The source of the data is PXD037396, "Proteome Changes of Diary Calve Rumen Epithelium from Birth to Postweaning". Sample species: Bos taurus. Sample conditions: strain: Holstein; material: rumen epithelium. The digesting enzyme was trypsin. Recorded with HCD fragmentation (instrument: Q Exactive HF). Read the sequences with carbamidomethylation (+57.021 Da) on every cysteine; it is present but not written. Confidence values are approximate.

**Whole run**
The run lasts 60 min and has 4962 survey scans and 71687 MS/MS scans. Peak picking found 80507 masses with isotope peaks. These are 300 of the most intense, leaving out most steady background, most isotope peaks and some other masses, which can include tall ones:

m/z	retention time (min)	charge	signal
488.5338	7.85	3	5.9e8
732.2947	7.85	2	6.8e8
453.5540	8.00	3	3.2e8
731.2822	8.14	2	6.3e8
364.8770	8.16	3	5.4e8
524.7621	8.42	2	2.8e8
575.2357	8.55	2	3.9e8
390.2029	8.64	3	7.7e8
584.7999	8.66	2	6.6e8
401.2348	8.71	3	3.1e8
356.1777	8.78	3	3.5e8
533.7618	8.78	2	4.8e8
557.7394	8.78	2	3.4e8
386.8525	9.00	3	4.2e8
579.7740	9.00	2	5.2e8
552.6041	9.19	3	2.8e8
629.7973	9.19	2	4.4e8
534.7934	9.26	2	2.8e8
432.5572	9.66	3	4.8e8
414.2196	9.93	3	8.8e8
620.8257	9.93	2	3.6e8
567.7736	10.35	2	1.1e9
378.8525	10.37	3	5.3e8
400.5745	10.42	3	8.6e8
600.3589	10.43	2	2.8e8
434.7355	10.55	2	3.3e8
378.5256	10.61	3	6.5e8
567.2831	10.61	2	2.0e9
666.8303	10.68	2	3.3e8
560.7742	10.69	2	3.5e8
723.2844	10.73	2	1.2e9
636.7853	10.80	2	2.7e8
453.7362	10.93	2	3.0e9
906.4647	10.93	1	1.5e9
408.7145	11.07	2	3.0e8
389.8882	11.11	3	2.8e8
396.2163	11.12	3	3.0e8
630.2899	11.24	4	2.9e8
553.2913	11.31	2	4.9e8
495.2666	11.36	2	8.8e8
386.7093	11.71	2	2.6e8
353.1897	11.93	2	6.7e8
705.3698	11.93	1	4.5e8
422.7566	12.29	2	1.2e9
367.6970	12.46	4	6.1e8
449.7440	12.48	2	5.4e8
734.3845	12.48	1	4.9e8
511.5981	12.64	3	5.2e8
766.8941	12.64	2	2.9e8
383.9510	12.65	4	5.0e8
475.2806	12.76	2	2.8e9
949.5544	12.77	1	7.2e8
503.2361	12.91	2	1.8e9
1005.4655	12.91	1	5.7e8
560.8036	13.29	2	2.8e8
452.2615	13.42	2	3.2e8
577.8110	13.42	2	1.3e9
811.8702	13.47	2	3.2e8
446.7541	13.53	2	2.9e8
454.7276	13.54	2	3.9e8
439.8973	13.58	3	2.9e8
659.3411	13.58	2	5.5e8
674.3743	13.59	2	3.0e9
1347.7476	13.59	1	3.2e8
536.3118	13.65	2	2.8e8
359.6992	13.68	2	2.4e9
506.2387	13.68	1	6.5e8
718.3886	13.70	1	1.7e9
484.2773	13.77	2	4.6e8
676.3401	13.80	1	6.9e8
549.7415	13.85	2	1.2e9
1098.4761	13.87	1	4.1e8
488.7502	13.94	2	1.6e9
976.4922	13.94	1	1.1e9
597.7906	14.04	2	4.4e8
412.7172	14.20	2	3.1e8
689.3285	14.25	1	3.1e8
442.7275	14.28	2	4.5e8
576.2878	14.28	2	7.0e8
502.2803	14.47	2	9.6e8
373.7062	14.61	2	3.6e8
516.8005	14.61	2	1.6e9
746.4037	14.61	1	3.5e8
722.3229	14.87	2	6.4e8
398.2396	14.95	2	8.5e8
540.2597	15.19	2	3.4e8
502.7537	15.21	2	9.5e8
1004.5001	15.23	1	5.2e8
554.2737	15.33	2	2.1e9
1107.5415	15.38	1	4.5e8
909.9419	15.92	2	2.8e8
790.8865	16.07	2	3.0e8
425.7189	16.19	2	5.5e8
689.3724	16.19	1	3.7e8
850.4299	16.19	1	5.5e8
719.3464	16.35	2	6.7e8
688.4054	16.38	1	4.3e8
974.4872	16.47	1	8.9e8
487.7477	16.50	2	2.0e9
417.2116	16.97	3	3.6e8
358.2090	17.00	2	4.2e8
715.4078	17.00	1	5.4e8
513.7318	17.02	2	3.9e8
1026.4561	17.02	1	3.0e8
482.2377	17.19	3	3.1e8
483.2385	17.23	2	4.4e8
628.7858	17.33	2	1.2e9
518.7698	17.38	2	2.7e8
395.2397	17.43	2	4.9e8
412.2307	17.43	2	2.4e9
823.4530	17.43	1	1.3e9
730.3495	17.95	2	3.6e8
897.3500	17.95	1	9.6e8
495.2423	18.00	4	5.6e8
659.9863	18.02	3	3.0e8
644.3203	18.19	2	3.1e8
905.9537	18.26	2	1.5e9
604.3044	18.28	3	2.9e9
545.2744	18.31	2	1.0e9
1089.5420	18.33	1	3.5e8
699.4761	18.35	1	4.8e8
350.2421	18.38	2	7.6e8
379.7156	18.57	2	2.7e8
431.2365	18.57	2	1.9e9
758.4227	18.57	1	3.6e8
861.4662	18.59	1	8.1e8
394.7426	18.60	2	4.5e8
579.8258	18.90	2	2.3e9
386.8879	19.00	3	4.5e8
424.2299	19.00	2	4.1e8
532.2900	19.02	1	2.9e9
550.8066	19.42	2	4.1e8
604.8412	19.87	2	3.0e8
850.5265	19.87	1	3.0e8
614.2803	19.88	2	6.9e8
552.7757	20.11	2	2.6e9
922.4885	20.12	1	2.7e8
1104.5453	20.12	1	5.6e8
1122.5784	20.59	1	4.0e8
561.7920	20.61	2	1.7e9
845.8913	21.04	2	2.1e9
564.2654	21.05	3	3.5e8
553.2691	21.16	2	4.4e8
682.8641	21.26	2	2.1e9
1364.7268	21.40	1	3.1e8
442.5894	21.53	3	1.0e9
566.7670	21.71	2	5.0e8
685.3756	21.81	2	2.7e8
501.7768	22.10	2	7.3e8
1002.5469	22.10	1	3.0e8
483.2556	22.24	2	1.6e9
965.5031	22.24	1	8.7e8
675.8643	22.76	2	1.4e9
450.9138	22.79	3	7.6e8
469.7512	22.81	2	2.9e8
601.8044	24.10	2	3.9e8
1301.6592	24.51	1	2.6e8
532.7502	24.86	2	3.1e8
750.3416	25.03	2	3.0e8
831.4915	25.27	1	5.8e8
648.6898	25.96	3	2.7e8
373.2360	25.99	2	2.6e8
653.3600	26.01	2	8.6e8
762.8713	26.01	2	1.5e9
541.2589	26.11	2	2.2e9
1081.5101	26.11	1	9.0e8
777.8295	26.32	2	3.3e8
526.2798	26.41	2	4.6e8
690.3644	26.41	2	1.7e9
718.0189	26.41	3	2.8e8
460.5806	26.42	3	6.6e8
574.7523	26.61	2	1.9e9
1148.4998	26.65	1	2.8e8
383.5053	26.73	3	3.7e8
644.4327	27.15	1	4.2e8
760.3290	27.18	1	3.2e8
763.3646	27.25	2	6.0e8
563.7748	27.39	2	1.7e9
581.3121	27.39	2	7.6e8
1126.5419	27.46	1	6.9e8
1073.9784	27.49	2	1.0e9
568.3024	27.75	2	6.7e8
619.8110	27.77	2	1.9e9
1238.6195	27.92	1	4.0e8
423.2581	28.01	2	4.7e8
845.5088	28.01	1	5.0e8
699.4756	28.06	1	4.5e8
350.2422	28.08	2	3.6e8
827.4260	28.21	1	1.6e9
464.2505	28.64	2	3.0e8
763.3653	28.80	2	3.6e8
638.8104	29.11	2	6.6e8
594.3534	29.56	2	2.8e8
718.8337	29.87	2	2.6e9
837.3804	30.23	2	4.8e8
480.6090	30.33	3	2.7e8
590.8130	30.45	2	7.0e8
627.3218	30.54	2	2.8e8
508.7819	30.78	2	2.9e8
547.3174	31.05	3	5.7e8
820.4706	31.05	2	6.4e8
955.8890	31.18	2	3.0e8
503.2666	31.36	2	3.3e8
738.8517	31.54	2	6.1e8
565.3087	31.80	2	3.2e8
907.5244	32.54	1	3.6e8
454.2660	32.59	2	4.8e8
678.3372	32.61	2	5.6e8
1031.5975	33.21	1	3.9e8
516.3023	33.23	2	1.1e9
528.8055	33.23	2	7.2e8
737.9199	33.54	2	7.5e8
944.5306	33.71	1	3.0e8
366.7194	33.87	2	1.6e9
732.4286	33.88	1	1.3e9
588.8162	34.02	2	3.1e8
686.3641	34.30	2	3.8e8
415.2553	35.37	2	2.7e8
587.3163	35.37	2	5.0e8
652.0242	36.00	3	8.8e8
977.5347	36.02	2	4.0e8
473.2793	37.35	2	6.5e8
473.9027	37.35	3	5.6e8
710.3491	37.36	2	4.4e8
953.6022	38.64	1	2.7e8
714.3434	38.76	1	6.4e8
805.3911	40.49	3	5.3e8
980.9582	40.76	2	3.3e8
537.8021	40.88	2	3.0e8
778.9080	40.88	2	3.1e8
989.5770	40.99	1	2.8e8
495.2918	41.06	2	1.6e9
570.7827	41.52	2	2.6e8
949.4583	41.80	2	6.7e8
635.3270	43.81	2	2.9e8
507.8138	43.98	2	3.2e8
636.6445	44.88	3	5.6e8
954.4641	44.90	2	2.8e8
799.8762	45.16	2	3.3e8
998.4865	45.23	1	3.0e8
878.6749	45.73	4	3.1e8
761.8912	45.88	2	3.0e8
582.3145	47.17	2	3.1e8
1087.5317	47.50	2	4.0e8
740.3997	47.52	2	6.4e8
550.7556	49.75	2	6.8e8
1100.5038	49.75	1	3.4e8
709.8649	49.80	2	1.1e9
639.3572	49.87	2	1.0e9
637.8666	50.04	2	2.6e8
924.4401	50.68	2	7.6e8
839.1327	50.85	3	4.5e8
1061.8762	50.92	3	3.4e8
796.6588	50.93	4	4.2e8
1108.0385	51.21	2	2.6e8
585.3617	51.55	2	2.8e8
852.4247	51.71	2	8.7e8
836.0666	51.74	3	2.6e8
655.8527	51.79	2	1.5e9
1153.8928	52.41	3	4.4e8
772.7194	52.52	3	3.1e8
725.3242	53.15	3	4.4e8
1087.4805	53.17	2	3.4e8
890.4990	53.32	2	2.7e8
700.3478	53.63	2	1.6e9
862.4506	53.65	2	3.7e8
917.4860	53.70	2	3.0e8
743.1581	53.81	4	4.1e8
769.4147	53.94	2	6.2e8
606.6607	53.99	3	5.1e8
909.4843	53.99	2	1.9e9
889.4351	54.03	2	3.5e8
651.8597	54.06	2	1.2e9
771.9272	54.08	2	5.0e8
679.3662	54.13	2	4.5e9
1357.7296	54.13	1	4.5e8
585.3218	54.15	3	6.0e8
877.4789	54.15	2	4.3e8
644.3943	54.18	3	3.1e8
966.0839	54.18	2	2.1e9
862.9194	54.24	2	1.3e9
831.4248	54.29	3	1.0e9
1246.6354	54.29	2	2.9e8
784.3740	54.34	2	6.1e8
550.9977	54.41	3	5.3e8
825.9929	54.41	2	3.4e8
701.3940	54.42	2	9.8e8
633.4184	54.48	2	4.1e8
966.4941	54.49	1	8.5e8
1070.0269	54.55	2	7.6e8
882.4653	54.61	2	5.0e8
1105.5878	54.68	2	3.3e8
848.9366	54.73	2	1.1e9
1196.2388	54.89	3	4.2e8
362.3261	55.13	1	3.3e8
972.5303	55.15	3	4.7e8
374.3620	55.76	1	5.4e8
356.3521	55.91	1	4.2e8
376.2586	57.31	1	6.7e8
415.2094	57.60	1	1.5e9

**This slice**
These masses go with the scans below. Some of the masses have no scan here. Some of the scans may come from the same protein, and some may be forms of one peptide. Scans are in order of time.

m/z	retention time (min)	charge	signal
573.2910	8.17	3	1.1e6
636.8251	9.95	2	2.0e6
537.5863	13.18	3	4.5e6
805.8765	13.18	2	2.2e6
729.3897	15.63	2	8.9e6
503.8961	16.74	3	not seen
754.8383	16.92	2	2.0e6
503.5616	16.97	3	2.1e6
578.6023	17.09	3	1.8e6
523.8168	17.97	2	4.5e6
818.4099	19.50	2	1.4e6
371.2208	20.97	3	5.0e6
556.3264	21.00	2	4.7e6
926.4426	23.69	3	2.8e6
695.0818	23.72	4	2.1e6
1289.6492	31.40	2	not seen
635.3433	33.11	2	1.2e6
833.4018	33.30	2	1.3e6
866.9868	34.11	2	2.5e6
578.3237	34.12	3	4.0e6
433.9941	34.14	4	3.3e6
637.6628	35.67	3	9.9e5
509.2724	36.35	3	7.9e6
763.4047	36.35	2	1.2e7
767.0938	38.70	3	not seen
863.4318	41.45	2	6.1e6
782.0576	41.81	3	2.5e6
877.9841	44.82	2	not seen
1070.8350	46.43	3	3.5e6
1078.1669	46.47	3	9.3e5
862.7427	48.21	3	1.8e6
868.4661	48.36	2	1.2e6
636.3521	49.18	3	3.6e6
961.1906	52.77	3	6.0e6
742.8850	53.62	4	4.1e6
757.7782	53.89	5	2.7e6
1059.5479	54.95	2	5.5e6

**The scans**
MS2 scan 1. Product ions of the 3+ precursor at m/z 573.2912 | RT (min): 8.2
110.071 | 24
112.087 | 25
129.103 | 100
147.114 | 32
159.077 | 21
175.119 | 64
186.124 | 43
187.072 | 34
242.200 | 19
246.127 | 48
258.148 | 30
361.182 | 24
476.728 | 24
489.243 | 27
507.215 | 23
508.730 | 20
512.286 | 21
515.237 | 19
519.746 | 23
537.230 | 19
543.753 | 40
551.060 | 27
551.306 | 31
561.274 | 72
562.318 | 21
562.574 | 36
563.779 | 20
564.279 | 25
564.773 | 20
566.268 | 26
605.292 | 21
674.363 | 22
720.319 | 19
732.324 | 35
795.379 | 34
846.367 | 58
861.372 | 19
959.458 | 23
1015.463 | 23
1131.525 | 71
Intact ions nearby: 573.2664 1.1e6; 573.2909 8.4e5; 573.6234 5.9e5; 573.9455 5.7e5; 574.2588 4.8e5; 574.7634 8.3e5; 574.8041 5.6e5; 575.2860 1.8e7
Peptide matches:
#1 KCIGKPGGSLDNSEQK [good, 90%]
Protein: Mitochondrial import inner membrane translocase subunit (TIMM13, A1A4M0)
Marked peaks:
y1-H2O 129.103
y1 147.114
y4(2+) 246.127
y2-NH3 258.148
y10-H2O(2+) 508.730
y11(2+) 566.268
y5 605.292
y6 720.319
y15(2+) 795.379
y9-H2O 959.458
y11 1131.525

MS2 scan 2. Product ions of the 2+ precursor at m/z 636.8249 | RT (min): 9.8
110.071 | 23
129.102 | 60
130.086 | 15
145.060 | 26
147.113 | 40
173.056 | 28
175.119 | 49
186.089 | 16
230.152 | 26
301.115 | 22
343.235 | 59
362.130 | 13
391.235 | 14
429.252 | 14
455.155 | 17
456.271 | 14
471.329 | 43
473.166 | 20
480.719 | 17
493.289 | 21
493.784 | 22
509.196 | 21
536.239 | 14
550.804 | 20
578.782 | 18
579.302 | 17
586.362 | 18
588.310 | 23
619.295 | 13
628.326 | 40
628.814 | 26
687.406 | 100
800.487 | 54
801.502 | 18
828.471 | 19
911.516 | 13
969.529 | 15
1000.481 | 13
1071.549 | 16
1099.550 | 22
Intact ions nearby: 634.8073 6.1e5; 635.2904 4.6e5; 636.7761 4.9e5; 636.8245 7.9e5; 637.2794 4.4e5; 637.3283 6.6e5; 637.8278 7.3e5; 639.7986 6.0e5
Peptide matches:
#1 DGN[Deamidated]GQITDKPVK [good, 95%]
Protein: Desmoglein 2 (DSG2, A0AAA9RYG1)
Marked peaks:
y1-H2O 129.102
y1-NH3 130.086
a2 145.060
y1 147.113
b2 173.056
int(GQ) 186.089
int(N[Deamidated]GQ) 301.115
y3 343.235
b5-H2O 455.155
y8-NH3(2+) 456.271
y4 471.329
b5 473.166
y9(2+) 493.289
y10(2+) 550.804
y5 586.362
y6 687.406
y7 800.487
y8-NH3 911.516

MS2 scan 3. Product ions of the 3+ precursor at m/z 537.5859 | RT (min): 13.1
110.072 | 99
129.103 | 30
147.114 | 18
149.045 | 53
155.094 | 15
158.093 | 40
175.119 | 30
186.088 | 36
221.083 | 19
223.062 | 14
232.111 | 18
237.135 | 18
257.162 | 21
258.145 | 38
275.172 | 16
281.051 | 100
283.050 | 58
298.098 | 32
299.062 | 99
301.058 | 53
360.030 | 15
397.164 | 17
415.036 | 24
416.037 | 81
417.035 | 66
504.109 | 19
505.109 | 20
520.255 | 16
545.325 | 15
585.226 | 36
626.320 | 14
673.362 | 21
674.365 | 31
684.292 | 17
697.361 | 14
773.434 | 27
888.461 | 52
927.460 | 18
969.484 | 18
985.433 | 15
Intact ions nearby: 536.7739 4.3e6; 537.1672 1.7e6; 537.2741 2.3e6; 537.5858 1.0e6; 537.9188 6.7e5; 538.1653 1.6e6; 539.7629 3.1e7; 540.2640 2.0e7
Peptide matches:
#1 HCVMGVTEAHVDQK [firm, 99%]
Protein: Es1 protein (ES1, Q3T0U3)
Marked peaks:
imm(H) 110.072
y1-H2O 129.103
y1 147.114
y2-H2O 257.162
y2-NH3 258.145
y2 275.172
b2 298.098
b3 397.164
b5 585.226
y5 626.320
b6 684.292
y6 697.361
y8 927.460
b9 985.433

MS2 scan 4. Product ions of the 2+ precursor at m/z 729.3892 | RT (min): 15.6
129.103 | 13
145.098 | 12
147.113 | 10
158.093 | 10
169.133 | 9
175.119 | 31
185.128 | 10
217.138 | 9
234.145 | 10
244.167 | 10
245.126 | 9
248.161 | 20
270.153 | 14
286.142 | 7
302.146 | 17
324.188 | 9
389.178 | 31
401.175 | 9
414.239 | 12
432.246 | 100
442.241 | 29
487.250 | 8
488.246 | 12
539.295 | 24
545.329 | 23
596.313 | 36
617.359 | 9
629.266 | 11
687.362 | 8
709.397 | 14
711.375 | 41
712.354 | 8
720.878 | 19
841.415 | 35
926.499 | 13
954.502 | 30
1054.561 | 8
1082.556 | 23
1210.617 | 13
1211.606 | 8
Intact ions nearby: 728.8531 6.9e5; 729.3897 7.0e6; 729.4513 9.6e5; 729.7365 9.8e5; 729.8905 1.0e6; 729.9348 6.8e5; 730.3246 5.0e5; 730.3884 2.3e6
Peptide matches:
#1 REDNNVLLQQTK [firm, 99%]
Protein: Desmoglein 2 (DSG2, A0AAA9RYG1)
Marked peaks:
y1-H2O 129.103
y1 147.113
y2 248.161
b3 401.175
y4-NH3 487.250
y5 617.359
b5 629.266
precursor-NH3(2+) 720.878
b7 841.415
a8 926.499
b8 954.502
a9 1054.561
b9 1082.556
b10 1210.617

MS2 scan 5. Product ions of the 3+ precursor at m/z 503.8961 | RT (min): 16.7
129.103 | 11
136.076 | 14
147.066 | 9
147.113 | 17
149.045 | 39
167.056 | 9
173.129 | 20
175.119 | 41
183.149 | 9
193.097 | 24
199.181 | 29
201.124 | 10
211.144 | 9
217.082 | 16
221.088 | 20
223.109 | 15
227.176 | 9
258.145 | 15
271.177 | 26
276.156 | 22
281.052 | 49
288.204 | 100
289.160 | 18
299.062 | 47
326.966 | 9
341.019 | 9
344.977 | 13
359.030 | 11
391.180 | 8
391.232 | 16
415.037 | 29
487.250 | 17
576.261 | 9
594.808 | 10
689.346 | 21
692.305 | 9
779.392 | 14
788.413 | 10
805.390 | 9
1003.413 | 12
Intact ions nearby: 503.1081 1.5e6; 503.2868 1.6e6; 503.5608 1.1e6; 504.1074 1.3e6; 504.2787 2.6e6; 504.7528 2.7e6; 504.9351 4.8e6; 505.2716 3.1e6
Peptide matches:
#1 AASYIGEDDMHTAK via the M+1 peak [tentative, 55%]
Protein: Desmoglein 2 (DSG2, A0AAA9RYG1), if the peptide is right
Marked peaks:
y1-H2O 129.103
imm(Y) 136.076
y1 147.113
y2-NH3 201.124
y9 1003.413

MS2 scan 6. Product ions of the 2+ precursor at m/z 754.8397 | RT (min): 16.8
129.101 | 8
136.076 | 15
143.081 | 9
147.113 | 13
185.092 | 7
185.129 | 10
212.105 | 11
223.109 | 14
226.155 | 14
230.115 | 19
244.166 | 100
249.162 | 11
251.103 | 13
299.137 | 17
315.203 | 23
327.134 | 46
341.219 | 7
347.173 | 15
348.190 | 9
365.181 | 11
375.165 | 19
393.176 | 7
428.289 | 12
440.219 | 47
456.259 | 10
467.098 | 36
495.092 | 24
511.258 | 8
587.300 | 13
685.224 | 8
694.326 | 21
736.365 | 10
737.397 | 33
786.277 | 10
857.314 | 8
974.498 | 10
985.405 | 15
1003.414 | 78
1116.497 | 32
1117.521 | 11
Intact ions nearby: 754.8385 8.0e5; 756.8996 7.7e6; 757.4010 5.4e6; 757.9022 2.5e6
Peptide matches:
#1 AASYIGEDDMHTAK [firm, 99%]
Protein: Desmoglein 2 (DSG2, A0AAA9RYG1)
Marked peaks:
y1-H2O 129.101
imm(Y) 136.076
b2 143.081
y1 147.113
b3-H2O 212.105
b3 230.115
a4 365.181
b4-H2O 375.165
b4 393.176
y4 456.259
y5 587.300
y9-H2O 985.405
y9 1003.414
y10 1116.497

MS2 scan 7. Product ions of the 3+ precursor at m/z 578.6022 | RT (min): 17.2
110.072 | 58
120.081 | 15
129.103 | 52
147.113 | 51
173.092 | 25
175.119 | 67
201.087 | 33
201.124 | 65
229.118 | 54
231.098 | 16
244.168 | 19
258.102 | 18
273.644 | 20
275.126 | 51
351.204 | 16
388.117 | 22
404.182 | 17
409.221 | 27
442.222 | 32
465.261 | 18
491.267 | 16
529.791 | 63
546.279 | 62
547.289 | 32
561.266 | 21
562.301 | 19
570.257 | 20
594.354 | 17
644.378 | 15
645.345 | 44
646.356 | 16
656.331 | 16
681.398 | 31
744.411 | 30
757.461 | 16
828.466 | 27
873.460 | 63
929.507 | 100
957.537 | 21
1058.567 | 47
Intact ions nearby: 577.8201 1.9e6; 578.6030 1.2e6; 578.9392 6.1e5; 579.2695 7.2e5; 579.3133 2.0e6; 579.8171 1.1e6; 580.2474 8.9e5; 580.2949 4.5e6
Peptide matches:
#1 EEM[Oxidation]QNNVEVVHAYR [good, 90%]
Protein: Protein NDRG1 (NDRG1, Q3SYX0)
Marked peaks:
imm(H) 110.072
y1 175.119
a2 231.098
y4(2+) 273.644
b3-H2O 388.117
y3 409.221
y4 546.279
y5 645.345
y11-NH3(2+) 656.331
y6 744.411
y7 873.460

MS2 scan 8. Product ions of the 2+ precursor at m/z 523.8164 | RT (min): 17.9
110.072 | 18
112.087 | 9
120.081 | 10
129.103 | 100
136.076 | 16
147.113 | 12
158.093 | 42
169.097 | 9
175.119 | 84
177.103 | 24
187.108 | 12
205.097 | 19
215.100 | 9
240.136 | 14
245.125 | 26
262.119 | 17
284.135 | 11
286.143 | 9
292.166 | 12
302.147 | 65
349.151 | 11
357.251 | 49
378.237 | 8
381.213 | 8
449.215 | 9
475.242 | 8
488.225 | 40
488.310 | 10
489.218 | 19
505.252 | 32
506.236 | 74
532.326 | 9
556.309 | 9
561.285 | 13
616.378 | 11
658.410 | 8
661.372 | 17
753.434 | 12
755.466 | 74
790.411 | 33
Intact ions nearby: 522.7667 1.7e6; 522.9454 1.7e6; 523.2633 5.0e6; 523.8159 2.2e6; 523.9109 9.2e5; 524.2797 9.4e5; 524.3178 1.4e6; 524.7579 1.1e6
Peptide matches:
#1 YKPTSIPIK [firm, 98%]
Protein: Desmoglein 2 (DSG2, A0AAA9RYG1)
Marked peaks:
y1-H2O 129.103
imm(Y) 136.076
y1 147.113
b2 292.166
y3 357.251
y7(2+) 378.237
y6 658.410
y7 755.466

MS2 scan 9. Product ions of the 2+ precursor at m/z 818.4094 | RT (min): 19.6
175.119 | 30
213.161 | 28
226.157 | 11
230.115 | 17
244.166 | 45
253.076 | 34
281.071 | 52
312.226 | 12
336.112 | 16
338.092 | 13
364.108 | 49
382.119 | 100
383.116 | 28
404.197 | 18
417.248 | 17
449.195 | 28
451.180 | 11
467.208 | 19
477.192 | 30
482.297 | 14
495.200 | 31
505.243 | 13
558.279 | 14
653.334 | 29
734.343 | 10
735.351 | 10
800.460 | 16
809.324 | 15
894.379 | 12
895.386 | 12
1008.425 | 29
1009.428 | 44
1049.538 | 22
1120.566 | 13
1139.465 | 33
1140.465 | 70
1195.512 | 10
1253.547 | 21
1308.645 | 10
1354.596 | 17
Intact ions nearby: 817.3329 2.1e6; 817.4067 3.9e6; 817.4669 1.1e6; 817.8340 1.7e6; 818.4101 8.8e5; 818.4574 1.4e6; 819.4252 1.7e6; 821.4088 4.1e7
Peptide matches: unidentified

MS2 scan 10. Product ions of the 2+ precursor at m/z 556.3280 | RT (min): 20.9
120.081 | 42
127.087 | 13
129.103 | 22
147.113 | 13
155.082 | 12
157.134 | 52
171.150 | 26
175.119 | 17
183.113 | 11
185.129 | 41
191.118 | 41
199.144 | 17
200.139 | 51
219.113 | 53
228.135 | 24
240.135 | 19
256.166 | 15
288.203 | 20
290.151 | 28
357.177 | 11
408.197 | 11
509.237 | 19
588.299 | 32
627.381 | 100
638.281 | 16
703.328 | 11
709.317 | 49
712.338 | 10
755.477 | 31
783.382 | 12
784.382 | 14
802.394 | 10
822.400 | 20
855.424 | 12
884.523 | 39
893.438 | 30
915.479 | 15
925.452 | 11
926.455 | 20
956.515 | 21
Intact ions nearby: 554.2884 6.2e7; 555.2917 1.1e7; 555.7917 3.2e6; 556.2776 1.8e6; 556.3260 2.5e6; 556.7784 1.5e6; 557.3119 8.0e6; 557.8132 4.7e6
Peptide matches:
#1 NLEKPIELR [firm, 99%]
Protein: Desmoglein 2 (DSG2, A0AAA9RYG1)
Marked peaks:
y1 175.119
a2 200.139
b2 228.135
y2 288.203
b3 357.177
y5 627.381
y6 755.477
y7 884.523
Likely interfering peptide: FAALAETCTK (2+), giving y1 147.113, b2 219.113, b3 290.151, y4 509.237, y5 638.281, y6 709.317, y7 822.400, y8 893.438

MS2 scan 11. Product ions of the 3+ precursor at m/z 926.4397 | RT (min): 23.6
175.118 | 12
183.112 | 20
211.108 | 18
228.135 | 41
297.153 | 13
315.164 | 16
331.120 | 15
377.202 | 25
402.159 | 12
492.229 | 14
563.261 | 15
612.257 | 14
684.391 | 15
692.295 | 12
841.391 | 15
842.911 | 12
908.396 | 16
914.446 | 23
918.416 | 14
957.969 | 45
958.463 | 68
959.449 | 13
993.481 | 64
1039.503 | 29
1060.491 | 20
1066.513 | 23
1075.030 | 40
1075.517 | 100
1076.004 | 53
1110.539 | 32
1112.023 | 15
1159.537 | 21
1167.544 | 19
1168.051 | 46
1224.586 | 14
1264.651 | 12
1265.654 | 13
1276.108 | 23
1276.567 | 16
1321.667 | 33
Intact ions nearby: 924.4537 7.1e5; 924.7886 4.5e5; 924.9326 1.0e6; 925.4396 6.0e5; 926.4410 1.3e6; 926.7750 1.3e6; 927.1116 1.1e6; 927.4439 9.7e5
Peptide matches:
#1 LNSENAYASGSSFQGPKPLHEADTEK [firm, 99%]
Protein: Desmoglein 2 (DSG2, A0AAA9RYG1)
Marked peaks:
b2-NH3 211.108
b2 228.135
b3-H2O 297.153
b3 315.164
y3 377.202
int(SENA) 402.159
y4 492.229
y5 563.261
b6-NH3 612.257
y17(2+) 914.446
b18(2+) 918.416
y18(2+) 957.969
y18(2+) isotope 958.463
y19(2+) 993.481
y9 1039.503
y20-NH3(2+) 1066.513
y20(2+) 1075.030
y21(2+) 1110.539
y22(2+) 1167.544
y22(2+) isotope 1168.051
y11 1264.651
y11 isotope 1265.654
y12 1321.667

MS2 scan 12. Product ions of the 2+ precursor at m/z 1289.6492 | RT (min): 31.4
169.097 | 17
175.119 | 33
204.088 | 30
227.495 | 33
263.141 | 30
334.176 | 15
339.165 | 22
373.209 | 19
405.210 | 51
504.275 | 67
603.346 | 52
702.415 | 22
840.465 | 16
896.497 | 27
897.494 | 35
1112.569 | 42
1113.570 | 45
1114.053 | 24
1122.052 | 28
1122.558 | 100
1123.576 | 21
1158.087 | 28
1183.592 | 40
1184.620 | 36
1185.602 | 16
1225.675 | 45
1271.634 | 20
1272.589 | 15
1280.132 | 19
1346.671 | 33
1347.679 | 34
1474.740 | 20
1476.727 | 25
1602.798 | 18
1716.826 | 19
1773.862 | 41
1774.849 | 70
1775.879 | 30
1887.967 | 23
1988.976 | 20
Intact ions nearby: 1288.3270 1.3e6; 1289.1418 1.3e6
Peptide matches:
#1 VYAPASTLGNQQYASEGHVVVTER via the M+2 peak [good, 90%]
#2 VYAPASTLGN[Deamidated]QQYASEGHVVVTER via the M+1 peak [speculative, 5%]
Protein: Desmoglein 2 (DSG2, A0AAA9RYG1)
Marked peaks (first sequence):
int(AP) 169.097
y1 175.119
b2 263.141
b3 334.176
int(ASTL) 373.209
y3 405.210
y4 504.275
y5 603.346
y6 702.415
y8 896.497
y8 isotope 897.494
y10 1112.569
y10 isotope 1113.570
y21(2+) 1122.052
y21(2+) isotope 1122.558
y11 1183.592
precursor-NH3(2+) 1280.132
y12 1346.671
y12 isotope 1347.679
y13 1474.740
y14 1602.798
y15 1716.826
y16 1773.862

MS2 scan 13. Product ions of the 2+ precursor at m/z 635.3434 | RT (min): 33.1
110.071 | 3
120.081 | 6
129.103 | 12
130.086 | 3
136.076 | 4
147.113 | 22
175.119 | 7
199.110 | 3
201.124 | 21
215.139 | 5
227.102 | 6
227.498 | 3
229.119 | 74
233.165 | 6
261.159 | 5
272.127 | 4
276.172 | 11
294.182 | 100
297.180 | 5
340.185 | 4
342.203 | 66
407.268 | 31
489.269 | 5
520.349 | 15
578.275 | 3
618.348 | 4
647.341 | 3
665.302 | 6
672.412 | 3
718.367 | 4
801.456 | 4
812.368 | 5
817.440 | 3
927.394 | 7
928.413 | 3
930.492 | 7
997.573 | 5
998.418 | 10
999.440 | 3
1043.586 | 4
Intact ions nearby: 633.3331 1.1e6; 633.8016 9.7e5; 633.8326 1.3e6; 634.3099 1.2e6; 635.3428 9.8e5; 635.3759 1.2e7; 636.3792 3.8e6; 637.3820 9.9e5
Peptide matches:
#1 EPLEETVLSPR [good, 90%]
Protein: DNA-directed RNA polymerase I subunit RPA34 (POLR1G, F6QVL1)
Marked peaks:
y1 175.119
a2 199.110
b2 227.102
b3 340.185
y6 672.412
y7 801.456
y8 930.492
y9 1043.586

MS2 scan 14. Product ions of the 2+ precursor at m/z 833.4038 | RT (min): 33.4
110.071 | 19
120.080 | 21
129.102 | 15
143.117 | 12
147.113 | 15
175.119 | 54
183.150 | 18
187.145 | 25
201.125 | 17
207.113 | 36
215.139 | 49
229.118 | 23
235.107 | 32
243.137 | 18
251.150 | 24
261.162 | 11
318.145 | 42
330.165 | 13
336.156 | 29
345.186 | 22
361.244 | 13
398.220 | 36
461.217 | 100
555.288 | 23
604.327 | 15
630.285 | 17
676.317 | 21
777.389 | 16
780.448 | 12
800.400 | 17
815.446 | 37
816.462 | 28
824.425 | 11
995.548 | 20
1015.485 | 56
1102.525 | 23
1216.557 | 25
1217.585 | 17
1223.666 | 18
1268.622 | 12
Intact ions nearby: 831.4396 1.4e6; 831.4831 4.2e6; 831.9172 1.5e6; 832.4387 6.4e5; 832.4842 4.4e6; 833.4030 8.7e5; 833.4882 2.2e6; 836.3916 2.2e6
Peptide matches:
#1 SFTINSPEISQPCGK via the M+1 peak [firm, 99%]
Protein: Solute carrier family 15 member 1 (SLC15A1, A0AAA9SXZ3)
Marked peaks:
imm(F) 120.080
y1-H2O 129.102
y1 147.113
a2 207.113
b2 235.107
b3-H2O 318.145
int(EIS) 330.165
b3 336.156
y4 461.217
y9 1015.485
y10 1102.525
y11 1216.557

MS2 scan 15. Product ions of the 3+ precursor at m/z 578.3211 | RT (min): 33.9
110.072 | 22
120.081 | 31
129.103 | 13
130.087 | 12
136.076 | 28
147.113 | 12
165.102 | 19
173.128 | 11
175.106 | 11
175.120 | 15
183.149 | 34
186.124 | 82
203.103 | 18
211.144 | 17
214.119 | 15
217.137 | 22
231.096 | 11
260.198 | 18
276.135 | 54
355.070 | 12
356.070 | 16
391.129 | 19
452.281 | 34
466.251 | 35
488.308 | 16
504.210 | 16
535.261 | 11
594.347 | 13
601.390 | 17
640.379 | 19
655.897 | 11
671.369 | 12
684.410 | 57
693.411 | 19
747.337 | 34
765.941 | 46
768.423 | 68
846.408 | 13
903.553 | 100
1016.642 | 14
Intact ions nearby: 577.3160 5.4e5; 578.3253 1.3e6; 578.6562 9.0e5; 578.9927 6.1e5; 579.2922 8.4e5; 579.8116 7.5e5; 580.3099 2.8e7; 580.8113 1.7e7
Peptide matches:
#1 NVCTELLPIVKPHGR [firm, 99%]
Protein: Carbonyl reductase (NADPH) (CBR3, Q0VC97)
Marked peaks:
imm(H) 110.072
y1 175.120
a2 186.124
b2 214.119
int(CTE) 391.129
y8(2+) 452.281
y4 466.251
int(CTEL) 504.210
y5 594.347
y6 693.411
y8 903.553
y9 1016.642

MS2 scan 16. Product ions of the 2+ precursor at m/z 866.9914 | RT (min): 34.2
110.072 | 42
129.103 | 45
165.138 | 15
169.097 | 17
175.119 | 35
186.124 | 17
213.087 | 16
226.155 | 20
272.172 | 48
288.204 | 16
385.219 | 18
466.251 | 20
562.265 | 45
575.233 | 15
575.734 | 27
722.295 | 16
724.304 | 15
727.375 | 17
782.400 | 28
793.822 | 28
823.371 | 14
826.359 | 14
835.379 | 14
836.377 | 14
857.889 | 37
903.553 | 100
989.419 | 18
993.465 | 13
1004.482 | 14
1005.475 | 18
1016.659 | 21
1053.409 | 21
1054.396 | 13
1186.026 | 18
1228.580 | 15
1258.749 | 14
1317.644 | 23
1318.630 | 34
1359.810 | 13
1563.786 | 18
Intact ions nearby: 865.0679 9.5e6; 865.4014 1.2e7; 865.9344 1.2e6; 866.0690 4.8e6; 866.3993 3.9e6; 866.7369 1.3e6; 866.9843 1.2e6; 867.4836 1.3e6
Same neutral mass as scan 15, at another charge and at about the same time. Shared peaks include that scan's y1, y4 and y8.
Peptide matches:
#1 NVCTELLPIVKPHGR [good, 90%]
Protein: Carbonyl reductase (NADPH) (CBR3, Q0VC97)
Marked peaks:
imm(H) 110.072
y1 175.119
a2 186.124
y4 466.251
y8 903.553
y12 1359.810

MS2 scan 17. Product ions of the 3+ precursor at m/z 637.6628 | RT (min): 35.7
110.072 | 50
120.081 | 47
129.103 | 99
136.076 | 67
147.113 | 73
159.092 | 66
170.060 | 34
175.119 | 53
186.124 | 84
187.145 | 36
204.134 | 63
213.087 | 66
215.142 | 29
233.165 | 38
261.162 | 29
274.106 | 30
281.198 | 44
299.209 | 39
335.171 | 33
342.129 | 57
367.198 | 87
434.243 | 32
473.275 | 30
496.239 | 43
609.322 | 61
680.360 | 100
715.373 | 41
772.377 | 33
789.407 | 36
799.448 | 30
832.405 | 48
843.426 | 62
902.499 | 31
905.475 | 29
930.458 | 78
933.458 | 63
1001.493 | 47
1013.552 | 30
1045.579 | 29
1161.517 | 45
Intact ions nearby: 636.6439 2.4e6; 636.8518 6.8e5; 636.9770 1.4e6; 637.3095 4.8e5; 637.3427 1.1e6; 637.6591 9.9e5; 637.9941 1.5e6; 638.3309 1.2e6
Peptide matches:
#1 GKLPGPTVCASYALEYGK [firm, 99%]
Protein: Adenine phosphoribosyltransferase (APRT, Q56JW4)
Marked peaks:
y1-H2O 129.103
imm(Y) 136.076
y1 147.113
b2 186.124
y2 204.134
b3-H2O 281.198
b3 299.209
y3 367.198
y4 496.239
y5 609.322
y6 680.360
y7 843.426
y8 930.458
y9 1001.493
y10 1161.517

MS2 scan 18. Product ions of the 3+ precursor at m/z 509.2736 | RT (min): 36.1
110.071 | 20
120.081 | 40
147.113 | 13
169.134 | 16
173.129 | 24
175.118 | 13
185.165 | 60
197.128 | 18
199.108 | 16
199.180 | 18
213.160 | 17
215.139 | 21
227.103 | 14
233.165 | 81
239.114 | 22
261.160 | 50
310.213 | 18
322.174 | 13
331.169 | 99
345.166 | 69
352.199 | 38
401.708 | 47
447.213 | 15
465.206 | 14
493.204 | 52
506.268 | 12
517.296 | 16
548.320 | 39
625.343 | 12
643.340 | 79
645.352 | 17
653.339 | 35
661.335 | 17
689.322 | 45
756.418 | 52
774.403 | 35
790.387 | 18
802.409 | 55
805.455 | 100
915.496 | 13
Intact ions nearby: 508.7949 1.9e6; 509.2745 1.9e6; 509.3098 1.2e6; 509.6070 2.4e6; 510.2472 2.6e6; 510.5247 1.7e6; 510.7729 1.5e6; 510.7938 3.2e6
Peptide matches:
#1 THLPGFVEQADALK [firm, 99%]
Protein: Peroxiredoxin-5, mitochondrial (PRDX5, Q9BGI1)
Marked peaks:
imm(H) 110.071
imm(F) 120.081
y1 147.113
b2 239.114
b3 352.199
b5 506.268
y5 517.296
a6 625.343
y6 645.352
b6 653.339
y7 774.403

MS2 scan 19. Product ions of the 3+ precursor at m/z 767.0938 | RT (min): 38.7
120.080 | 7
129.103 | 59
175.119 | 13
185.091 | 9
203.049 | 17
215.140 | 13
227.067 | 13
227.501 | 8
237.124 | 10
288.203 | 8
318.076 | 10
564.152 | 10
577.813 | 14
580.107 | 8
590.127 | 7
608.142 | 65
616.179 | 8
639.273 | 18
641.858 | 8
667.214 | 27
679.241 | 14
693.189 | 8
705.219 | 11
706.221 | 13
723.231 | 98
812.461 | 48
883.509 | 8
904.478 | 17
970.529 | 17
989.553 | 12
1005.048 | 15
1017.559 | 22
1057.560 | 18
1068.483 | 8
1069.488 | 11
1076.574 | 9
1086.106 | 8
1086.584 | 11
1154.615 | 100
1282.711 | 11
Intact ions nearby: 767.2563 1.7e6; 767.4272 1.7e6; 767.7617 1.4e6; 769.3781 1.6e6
Peptide matches:
#1 KYGVVLDEIKPSSAPELQAVR [good, 90%]
Protein: Coatomer subunit epsilon (COPE, Q28104)
Marked peaks:
y1 175.119
y11(2+) 577.813
y12(2+) 641.858
y7 812.461
y8 883.509
b8 904.478
y9 970.529
b9 1017.559
y10 1057.560
y11 1154.615
y12 1282.711

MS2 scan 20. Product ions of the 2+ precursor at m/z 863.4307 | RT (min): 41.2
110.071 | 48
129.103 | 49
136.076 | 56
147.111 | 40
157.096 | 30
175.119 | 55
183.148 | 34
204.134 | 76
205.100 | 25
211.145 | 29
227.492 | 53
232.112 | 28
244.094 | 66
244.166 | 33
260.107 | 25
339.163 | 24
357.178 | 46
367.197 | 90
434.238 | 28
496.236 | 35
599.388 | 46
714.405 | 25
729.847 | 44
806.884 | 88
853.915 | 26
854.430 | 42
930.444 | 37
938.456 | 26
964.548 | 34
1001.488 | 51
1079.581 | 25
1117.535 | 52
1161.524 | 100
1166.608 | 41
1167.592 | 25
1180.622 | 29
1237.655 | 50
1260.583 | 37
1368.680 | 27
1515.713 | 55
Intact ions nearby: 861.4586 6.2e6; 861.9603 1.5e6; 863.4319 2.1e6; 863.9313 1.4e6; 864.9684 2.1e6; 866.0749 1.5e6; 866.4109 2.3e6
Against scan 17, the neutral mass is about 185.12 Da lighter. Recurring here: that scan's y1, y2, y3, y4, y8, y9 and y10.
Peptide matches:
#1 LPGPTVCASYALEYGK [firm, 99%]
Protein: Adenine phosphoribosyltransferase (APRT, Q56JW4)
Marked peaks:
y1-H2O 129.103
imm(Y) 136.076
y1 147.111
a2 183.148
y2 204.134
b2 211.145
int(VC-CO) 232.112
int(VC) 260.107
y3 367.197
y4 496.236
y13(2+) 729.847
y15(2+) 806.884
precursor-H2O(2+) 854.430
y8 930.444
y9 1001.488
b11 1117.535
y10 1161.524
y11 1260.583
y14 1515.713

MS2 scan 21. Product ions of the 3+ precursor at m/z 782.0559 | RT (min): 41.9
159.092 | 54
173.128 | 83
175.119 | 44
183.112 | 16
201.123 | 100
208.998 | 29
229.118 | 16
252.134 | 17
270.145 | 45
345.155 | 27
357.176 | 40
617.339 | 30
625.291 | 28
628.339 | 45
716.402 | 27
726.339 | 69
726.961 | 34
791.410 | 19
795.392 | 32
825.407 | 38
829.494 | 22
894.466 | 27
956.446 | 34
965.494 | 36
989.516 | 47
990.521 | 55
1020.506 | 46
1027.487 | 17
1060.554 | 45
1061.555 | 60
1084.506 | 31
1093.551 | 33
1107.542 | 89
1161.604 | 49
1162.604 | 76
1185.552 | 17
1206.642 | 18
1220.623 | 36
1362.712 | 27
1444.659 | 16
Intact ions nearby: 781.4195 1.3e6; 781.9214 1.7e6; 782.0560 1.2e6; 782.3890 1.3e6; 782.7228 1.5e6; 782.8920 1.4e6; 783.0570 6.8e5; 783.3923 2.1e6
Peptide matches:
#1 SLVSGGATQVTGTTGAMVTSDTFR [good, 90%]
Protein: Desmoglein 2 (DSG2, A0AAA9RYG1)
Marked peaks:
a2 173.128
y1 175.119
b2-H2O 183.112
b2 201.123
y5 625.291
y6 726.339
y7 825.407
y8 956.446
y9 1027.487
y10 1084.506
y11 1185.552
y14 1444.659
Likely interfering peptide: VTSLTACLVNQSLR (2+), giving y5 617.339, y6 716.402, y8 989.516, y9 1060.554, y10 1161.604

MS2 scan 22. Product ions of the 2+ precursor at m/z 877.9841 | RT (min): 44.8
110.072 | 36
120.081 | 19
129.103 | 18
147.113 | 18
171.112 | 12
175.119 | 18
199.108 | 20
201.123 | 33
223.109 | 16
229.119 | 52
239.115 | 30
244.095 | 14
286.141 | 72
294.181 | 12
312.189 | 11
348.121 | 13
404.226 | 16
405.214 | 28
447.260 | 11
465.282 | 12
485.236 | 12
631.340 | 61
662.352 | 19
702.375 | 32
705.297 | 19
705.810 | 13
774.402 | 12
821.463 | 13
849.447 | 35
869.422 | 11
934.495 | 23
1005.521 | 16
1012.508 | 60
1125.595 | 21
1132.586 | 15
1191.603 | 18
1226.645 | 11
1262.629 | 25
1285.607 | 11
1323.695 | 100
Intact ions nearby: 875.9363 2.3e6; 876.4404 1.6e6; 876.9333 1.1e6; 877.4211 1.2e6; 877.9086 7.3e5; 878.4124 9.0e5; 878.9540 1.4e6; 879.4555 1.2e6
Peptide matches:
#1 HTLLVWAPSNYQVVK [firm, 99%]
Protein: Solute carrier family 15 member 1 (SLC15A1, A0AAA9SXZ3)
Marked peaks:
imm(H) 110.072
y1-H2O 129.103
y1 147.113
b2 239.115
b4 465.282
y12(2+) 702.375
b7 821.463
y8 934.495
y9 1005.521
y10 1191.603

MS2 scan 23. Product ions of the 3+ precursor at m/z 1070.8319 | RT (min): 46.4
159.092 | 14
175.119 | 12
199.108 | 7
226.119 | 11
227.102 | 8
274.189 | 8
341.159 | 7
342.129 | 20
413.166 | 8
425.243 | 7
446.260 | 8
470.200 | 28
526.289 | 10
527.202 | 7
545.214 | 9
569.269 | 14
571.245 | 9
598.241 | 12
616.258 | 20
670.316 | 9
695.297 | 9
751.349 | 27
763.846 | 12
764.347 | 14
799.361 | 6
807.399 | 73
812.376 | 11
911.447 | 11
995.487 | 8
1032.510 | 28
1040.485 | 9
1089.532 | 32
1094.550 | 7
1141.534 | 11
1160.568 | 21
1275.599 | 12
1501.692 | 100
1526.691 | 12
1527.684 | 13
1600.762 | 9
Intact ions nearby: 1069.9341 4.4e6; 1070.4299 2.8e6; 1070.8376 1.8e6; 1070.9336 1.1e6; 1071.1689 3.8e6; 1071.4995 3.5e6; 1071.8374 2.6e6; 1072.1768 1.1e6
Peptide matches:
#1 AAEGSEAPVVETPGWEVPEDAGPQPGSYEVR [firm, 99%]
Protein: Heme-binding protein 2 (HEBP2, E1BFP1)
Marked peaks:
imm(W) 159.092
y1 175.119
int(TP) 199.108
int(PQ) 226.119
int(PE) 227.102
y2 274.189
int(PGW) 341.159
int(PED) 342.129
int(PEDA) 413.166
int(PVVE) 425.243
int(PGWE) 470.200
int(PVVET) 526.289
int(PGWEV) 569.269
b7-H2O 598.241
b7 616.258
b8-H2O 695.297
y14(2+) 751.349
y7 807.399
b9 812.376
b10 911.447
y9 1032.510
b11 1040.485
y10 1089.532
b12 1141.534
y11 1160.568
y12 1275.599
y14 1501.692
y15 1600.762

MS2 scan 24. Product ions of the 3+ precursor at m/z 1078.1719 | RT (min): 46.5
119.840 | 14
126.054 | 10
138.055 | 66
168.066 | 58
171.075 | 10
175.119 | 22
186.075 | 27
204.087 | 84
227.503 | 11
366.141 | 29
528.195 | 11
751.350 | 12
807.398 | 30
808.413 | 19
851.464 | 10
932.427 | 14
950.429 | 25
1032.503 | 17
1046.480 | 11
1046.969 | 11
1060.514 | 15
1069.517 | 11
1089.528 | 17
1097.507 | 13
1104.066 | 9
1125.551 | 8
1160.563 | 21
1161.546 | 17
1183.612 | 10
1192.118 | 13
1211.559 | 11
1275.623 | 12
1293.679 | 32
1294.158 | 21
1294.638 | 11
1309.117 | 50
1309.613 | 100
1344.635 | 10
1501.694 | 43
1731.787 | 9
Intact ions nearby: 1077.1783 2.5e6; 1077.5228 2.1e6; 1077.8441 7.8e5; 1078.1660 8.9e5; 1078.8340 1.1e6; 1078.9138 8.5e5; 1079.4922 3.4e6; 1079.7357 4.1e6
Peptide matches:
#1 AAEGSEAPVVETPGWEVPEDAGPQPGSYEVR with a sodium ion in place of a proton (+21.982 Da) (unlocalised) [tentative, 40%]
Protein: Heme-binding protein 2 (HEBP2, E1BFP1), if the peptide is right
Marked peaks:
y1 175.119
y14(2+) 751.350
y7 807.398
y9 1032.503
y19(2+) 1046.480
y10 1089.528
y11 1160.563
y24(2+) 1309.117
y24(2+) isotope 1309.613
y25(2+) 1344.635
y14 1501.694
b17 1731.787

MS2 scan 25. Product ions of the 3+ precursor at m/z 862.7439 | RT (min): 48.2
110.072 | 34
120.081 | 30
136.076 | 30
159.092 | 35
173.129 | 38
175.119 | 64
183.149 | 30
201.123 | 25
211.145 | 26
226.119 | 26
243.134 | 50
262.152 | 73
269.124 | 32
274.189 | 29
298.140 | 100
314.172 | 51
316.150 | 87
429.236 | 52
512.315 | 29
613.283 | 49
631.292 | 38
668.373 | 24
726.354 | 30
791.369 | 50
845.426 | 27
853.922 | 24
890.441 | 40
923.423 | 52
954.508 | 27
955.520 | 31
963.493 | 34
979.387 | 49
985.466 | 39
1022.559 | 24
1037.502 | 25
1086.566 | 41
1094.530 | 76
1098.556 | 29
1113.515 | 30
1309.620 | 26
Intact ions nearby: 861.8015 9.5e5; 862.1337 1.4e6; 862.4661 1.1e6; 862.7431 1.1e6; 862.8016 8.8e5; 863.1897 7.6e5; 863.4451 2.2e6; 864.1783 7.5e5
Peptide matches:
#1 HHVMNDMNPGNLQLFINAYN[Deamidated]SR [tentative, 50%]
#2 HHVMNDMNPGNLQLFIN[Deamidated]AYNSR [speculative, 5%]
Protein: a variant or close relative of Protein NDRG1 (NDRG1, Q3SYX0), if the peptide is right
Marked peaks (first sequence):
imm(H) 110.072
imm(F) 120.081
imm(Y) 136.076
y1 175.119
y2 262.152
int(NPG) 269.124
b8 979.387
y8 985.466
y9 1098.556

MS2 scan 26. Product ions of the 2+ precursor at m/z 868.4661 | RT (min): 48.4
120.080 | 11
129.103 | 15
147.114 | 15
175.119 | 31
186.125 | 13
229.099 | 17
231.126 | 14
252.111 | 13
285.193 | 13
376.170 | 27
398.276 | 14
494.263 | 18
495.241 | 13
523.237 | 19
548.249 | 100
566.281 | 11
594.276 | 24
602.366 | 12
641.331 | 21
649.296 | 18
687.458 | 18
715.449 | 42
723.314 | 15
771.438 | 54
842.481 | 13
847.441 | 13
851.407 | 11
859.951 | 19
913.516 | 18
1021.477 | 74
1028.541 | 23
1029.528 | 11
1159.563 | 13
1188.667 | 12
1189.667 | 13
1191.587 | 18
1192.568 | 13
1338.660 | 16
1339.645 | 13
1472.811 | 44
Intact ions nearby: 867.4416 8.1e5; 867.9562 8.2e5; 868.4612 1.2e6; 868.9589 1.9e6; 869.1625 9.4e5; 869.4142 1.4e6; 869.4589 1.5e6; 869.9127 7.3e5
Peptide matches:
#1 KGVLFGLPGAFTPGCSK [firm, 99%]
Protein: Peroxiredoxin-5, mitochondrial (PRDX5, Q9BGI1)
Marked peaks:
imm(F) 120.080
y1-H2O 129.103
y1 147.114
b2 186.125
b3 285.193
y3-H2O 376.170
b4 398.276
y5 548.249
b6 602.366
y6 649.296
a7 687.458
b7 715.449
precursor-NH3(2+) 859.951
y10 1021.477
b12 1188.667
b12 isotope 1189.667
y12 1191.587
y13 1338.660

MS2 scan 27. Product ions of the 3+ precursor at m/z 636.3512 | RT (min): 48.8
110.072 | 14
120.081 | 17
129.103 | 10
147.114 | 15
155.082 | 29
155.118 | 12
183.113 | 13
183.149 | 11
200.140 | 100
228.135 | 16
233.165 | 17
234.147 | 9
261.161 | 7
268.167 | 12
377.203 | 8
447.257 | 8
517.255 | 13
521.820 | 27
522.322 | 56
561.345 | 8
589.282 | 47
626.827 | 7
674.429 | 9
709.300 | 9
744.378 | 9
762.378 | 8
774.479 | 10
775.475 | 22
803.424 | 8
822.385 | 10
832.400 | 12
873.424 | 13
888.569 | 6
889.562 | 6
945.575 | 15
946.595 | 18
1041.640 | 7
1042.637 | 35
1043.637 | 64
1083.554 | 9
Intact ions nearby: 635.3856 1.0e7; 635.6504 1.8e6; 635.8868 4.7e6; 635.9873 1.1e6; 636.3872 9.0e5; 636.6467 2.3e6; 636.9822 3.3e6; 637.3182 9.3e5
Peptide matches:
#1 KEYGGLNVLVNNAGIAFK [tentative, 60%]
Protein: Carbonyl reductase (NADPH) (CBR3, Q0VC97), if the peptide is right
Marked peaks:
imm(F) 120.081
y1-H2O 129.103
y1 147.114
y3(2+) 183.113
y5(2+) 268.167
b7-H2O 744.378
b7 762.378

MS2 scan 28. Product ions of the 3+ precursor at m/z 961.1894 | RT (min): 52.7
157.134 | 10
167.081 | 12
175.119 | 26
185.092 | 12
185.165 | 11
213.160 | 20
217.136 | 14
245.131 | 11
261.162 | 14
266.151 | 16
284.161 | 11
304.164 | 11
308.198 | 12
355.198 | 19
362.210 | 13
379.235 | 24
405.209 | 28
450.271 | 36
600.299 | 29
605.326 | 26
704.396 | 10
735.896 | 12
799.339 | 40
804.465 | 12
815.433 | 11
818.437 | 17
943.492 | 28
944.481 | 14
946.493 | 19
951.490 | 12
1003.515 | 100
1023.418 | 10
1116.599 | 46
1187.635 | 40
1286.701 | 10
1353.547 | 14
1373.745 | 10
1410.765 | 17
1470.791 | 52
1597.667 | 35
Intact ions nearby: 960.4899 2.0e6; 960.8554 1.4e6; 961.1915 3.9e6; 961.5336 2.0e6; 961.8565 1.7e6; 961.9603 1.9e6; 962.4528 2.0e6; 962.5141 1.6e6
Peptide matches:
#1 FLTPSSSLQPPLAAPSVALGQNVTVTER via the M+1 peak [firm, 99%]
Protein: Desmoglein 2 (DSG2, A0AAA9RYG1)
Marked peaks:
int(PS-H2O) 167.081
y1 175.119
int(PS) 185.092
b2 261.162
int(PSV-H2O) 266.151
int(PSV) 284.161
y2 304.164
int(PPL) 308.198
int(APSV) 355.198
b3 362.210
int(PPLA) 379.235
y3 405.209
int(PPLAA) 450.271
int(PSSSLQ) 600.299
y5 605.326
y6 704.396
y14(2+) 735.896
b8-H2O 815.433
y7 818.437
b9-H2O 943.492
b9-NH3 944.481
y8 946.493
y9 1003.515
y10 1116.599
y11 1187.635
y12 1286.701
y13 1373.745
b14 1410.765
y14 1470.791

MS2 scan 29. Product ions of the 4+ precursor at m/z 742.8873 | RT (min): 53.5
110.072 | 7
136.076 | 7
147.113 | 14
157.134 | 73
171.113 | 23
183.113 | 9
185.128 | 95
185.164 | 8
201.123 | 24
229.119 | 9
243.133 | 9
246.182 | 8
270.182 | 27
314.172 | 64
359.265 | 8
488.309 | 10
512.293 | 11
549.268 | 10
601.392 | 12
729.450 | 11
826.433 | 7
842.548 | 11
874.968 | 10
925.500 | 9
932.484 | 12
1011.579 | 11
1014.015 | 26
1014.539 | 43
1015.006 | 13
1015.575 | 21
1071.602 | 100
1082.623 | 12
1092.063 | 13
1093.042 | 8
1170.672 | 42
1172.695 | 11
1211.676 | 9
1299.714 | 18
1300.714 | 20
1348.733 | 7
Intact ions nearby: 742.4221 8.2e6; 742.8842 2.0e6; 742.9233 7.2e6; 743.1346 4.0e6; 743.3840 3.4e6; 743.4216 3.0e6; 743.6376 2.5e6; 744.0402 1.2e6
Peptide matches:
#1 VAVVLSGCGVYDGTELHEASSILVHLSR [good, 90%]
Protein: Es1 protein (ES1, Q3T0U3)
Marked peaks:
imm(H) 110.072
imm(Y) 136.076
b2 171.113
b3 270.182
y4 512.293
y16(2+) 874.968
y17(2+) 932.484
y18(2+) 1014.015
y10 1082.623
y20(2+) 1092.063
y11 1211.676
y12 1348.733
Likely interfering peptide: ALEVGGDLQLELVK (2+), giving y1 147.113, b2 185.128, y2 246.182, b3 314.172, y3 359.265, y4 488.309, y5 601.392, y6 729.450, y10 1071.602, y11 1170.672, y12 1299.714

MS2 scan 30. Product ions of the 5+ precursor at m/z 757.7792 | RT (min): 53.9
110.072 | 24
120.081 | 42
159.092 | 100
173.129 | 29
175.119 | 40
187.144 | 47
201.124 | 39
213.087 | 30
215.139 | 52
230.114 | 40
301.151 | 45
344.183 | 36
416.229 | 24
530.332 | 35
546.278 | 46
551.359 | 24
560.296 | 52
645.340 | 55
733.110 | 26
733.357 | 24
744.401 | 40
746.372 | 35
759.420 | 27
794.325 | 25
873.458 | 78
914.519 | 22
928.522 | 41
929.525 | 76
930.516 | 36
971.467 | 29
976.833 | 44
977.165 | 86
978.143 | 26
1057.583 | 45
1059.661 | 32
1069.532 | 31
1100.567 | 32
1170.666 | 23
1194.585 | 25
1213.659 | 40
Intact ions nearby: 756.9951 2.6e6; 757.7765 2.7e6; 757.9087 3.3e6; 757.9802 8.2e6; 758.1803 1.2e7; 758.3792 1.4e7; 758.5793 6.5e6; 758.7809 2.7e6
Compared with scan 7, the neutral mass is about 2051.07 Da heavier. Recurring here: scan 7's y1, y4, y5 and y7.
Peptide matches:
#1 ISGWTQALPDMVVSHLFGKEEMQNNVEVVHAYR [tentative, 60%]
Protein: Protein NDRG1 (NDRG1, Q3SYX0), if the peptide is right
Marked peaks:
imm(H) 110.072
imm(F) 120.081
imm(W) 159.092
a2 173.129
y1 175.119
b2 201.124
int(TQA) 301.151
y4 546.278
y5 645.340
y7 873.458
b26(3+) 971.467
b10 1069.532

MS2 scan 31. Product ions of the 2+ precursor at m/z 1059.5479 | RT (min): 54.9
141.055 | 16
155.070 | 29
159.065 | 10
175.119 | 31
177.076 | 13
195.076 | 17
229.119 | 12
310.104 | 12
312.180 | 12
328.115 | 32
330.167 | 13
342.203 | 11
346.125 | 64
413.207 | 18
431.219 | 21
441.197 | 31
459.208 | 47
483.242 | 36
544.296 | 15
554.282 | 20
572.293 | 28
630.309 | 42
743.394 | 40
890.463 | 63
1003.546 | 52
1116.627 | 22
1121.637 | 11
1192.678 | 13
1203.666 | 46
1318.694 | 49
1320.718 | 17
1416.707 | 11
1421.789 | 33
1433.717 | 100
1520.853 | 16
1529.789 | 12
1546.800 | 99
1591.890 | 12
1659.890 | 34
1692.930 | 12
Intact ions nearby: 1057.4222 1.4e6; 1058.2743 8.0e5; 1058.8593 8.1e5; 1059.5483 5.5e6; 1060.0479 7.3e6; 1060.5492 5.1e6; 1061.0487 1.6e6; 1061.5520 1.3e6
Peptide matches:
#1 ETDLLLDDSLLFLFGNHR [firm, 99%]
Protein: Peroxiredoxin-5, mitochondrial (PRDX5, Q9BGI1)
Marked peaks:
y1 175.119
int(DL) 229.119
y2 312.180
b3-H2O 328.115
int(TDL) 330.167
int(DLL) 342.203
b3 346.125
b4-H2O 441.197
b4 459.208
y4 483.242
a5 544.296
b5-H2O 554.282
b5 572.293
y5 630.309
y6 743.394
y7 890.463
y8 1003.546
y9 1116.627
y10 1203.666
y11 1318.694
y12 1433.717
y13 1546.800
y14 1659.890

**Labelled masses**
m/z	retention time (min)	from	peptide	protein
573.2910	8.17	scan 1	KCIGKPGGSLDNSEQK	TIMM13
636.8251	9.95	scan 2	DGN[Deamidated]GQITDKPVK	DSG2
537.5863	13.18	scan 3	HCVMGVTEAHVDQK	ES1
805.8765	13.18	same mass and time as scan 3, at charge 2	HCVMGVTEAHVDQK	ES1
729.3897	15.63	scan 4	REDNNVLLQQTK	DSG2
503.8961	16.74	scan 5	AASYIGEDDMHTAK via the M+1 peak (uncertain)	DSG2, if the peptide is right
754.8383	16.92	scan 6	AASYIGEDDMHTAK	DSG2
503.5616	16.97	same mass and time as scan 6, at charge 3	AASYIGEDDMHTAK	DSG2
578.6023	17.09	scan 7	EEM[Oxidation]QNNVEVVHAYR	NDRG1
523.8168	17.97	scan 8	YKPTSIPIK	DSG2
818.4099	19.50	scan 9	unlabelled	-
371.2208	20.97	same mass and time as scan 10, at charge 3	NLEKPIELR	DSG2
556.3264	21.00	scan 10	NLEKPIELR	DSG2
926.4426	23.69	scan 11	LNSENAYASGSSFQGPKPLHEADTEK	DSG2
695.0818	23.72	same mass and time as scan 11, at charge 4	LNSENAYASGSSFQGPKPLHEADTEK	DSG2
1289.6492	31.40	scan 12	VYAPASTLGNQQYASEGHVVVTER via the M+2 peak	DSG2
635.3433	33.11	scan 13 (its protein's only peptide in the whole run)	EPLEETVLSPR	POLR1G (rests on one peptide)
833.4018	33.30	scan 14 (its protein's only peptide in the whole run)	SFTINSPEISQPCGK via the M+1 peak	SLC15A1 (rests on one peptide)
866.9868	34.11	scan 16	NVCTELLPIVKPHGR	CBR3
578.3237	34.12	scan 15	NVCTELLPIVKPHGR	CBR3
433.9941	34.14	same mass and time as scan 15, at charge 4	NVCTELLPIVKPHGR	CBR3
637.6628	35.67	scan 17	GKLPGPTVCASYALEYGK	APRT
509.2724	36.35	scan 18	THLPGFVEQADALK	PRDX5
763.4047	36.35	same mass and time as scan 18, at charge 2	THLPGFVEQADALK	PRDX5
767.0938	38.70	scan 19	KYGVVLDEIKPSSAPELQAVR	COPE
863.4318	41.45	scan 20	LPGPTVCASYALEYGK	APRT
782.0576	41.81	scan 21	SLVSGGATQVTGTTGAMVTSDTFR	DSG2
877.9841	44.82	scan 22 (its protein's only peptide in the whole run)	HTLLVWAPSNYQVVK	SLC15A1 (rests on one peptide)
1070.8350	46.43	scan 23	AAEGSEAPVVETPGWEVPEDAGPQPGSYEVR	HEBP2
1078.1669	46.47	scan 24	AAEGSEAPVVETPGWEVPEDAGPQPGSYEVR and a sodium ion in place of a proton (+21.982 Da), position not fixed by the fragments (only a guess)	HEBP2, if the peptide is right
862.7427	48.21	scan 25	HHVMNDMNPGNLQLFINAYN[Deamidated]SR (uncertain)	a variant or close relative of NDRG1, if the peptide is right
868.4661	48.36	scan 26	KGVLFGLPGAFTPGCSK	PRDX5
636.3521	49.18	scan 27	KEYGGLNVLVNNAGIAFK (uncertain)	CBR3, if the peptide is right
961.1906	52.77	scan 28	FLTPSSSLQPPLAAPSVALGQNVTVTER via the M+1 peak	DSG2
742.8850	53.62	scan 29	VAVVLSGCGVYDGTELHEASSILVHLSR	ES1
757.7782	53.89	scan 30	ISGWTQALPDMVVSHLFGKEEMQNNVEVVHAYR (uncertain)	NDRG1, if the peptide is right
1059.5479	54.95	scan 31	ETDLLLDDSLLFLFGNHR	PRDX5

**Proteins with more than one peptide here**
- Scans 2, 4, 6, 8, 10, 11, 12, 21 and 28: 9 peptides of Desmoglein 2 (DSG2, A0AAA9RYG1). These scans cover residues 219-227, 324-335, 449-457, 630-641, 873-896, 930-943, 1026-1051, 1118-1141 and 1173-1200 of its 1269 residues. Scan 5 may belong here too.
- Scans 3 and 29: 2 peptides of Es1 protein (ES1, Q3T0U3). These scans cover residues 51-78 and 226-239 of its 274 residues.
- Scans 14 and 22: 2 peptides of Solute carrier family 15 member 1 (SLC15A1, A0AAA9SXZ3). These scans cover residues 563-577 and 630-644 of its 811 residues.
- Scans 17 and 20: 2 peptides of Adenine phosphoribosyltransferase (APRT, Q56JW4). These scans cover residues 90-107 of its 180 residues.
- Scans 18, 26 and 31: 3 peptides of Peroxiredoxin-5, mitochondrial (PRDX5, Q9BGI1). These scans cover residues 91-121 and 165-182 of its 219 residues.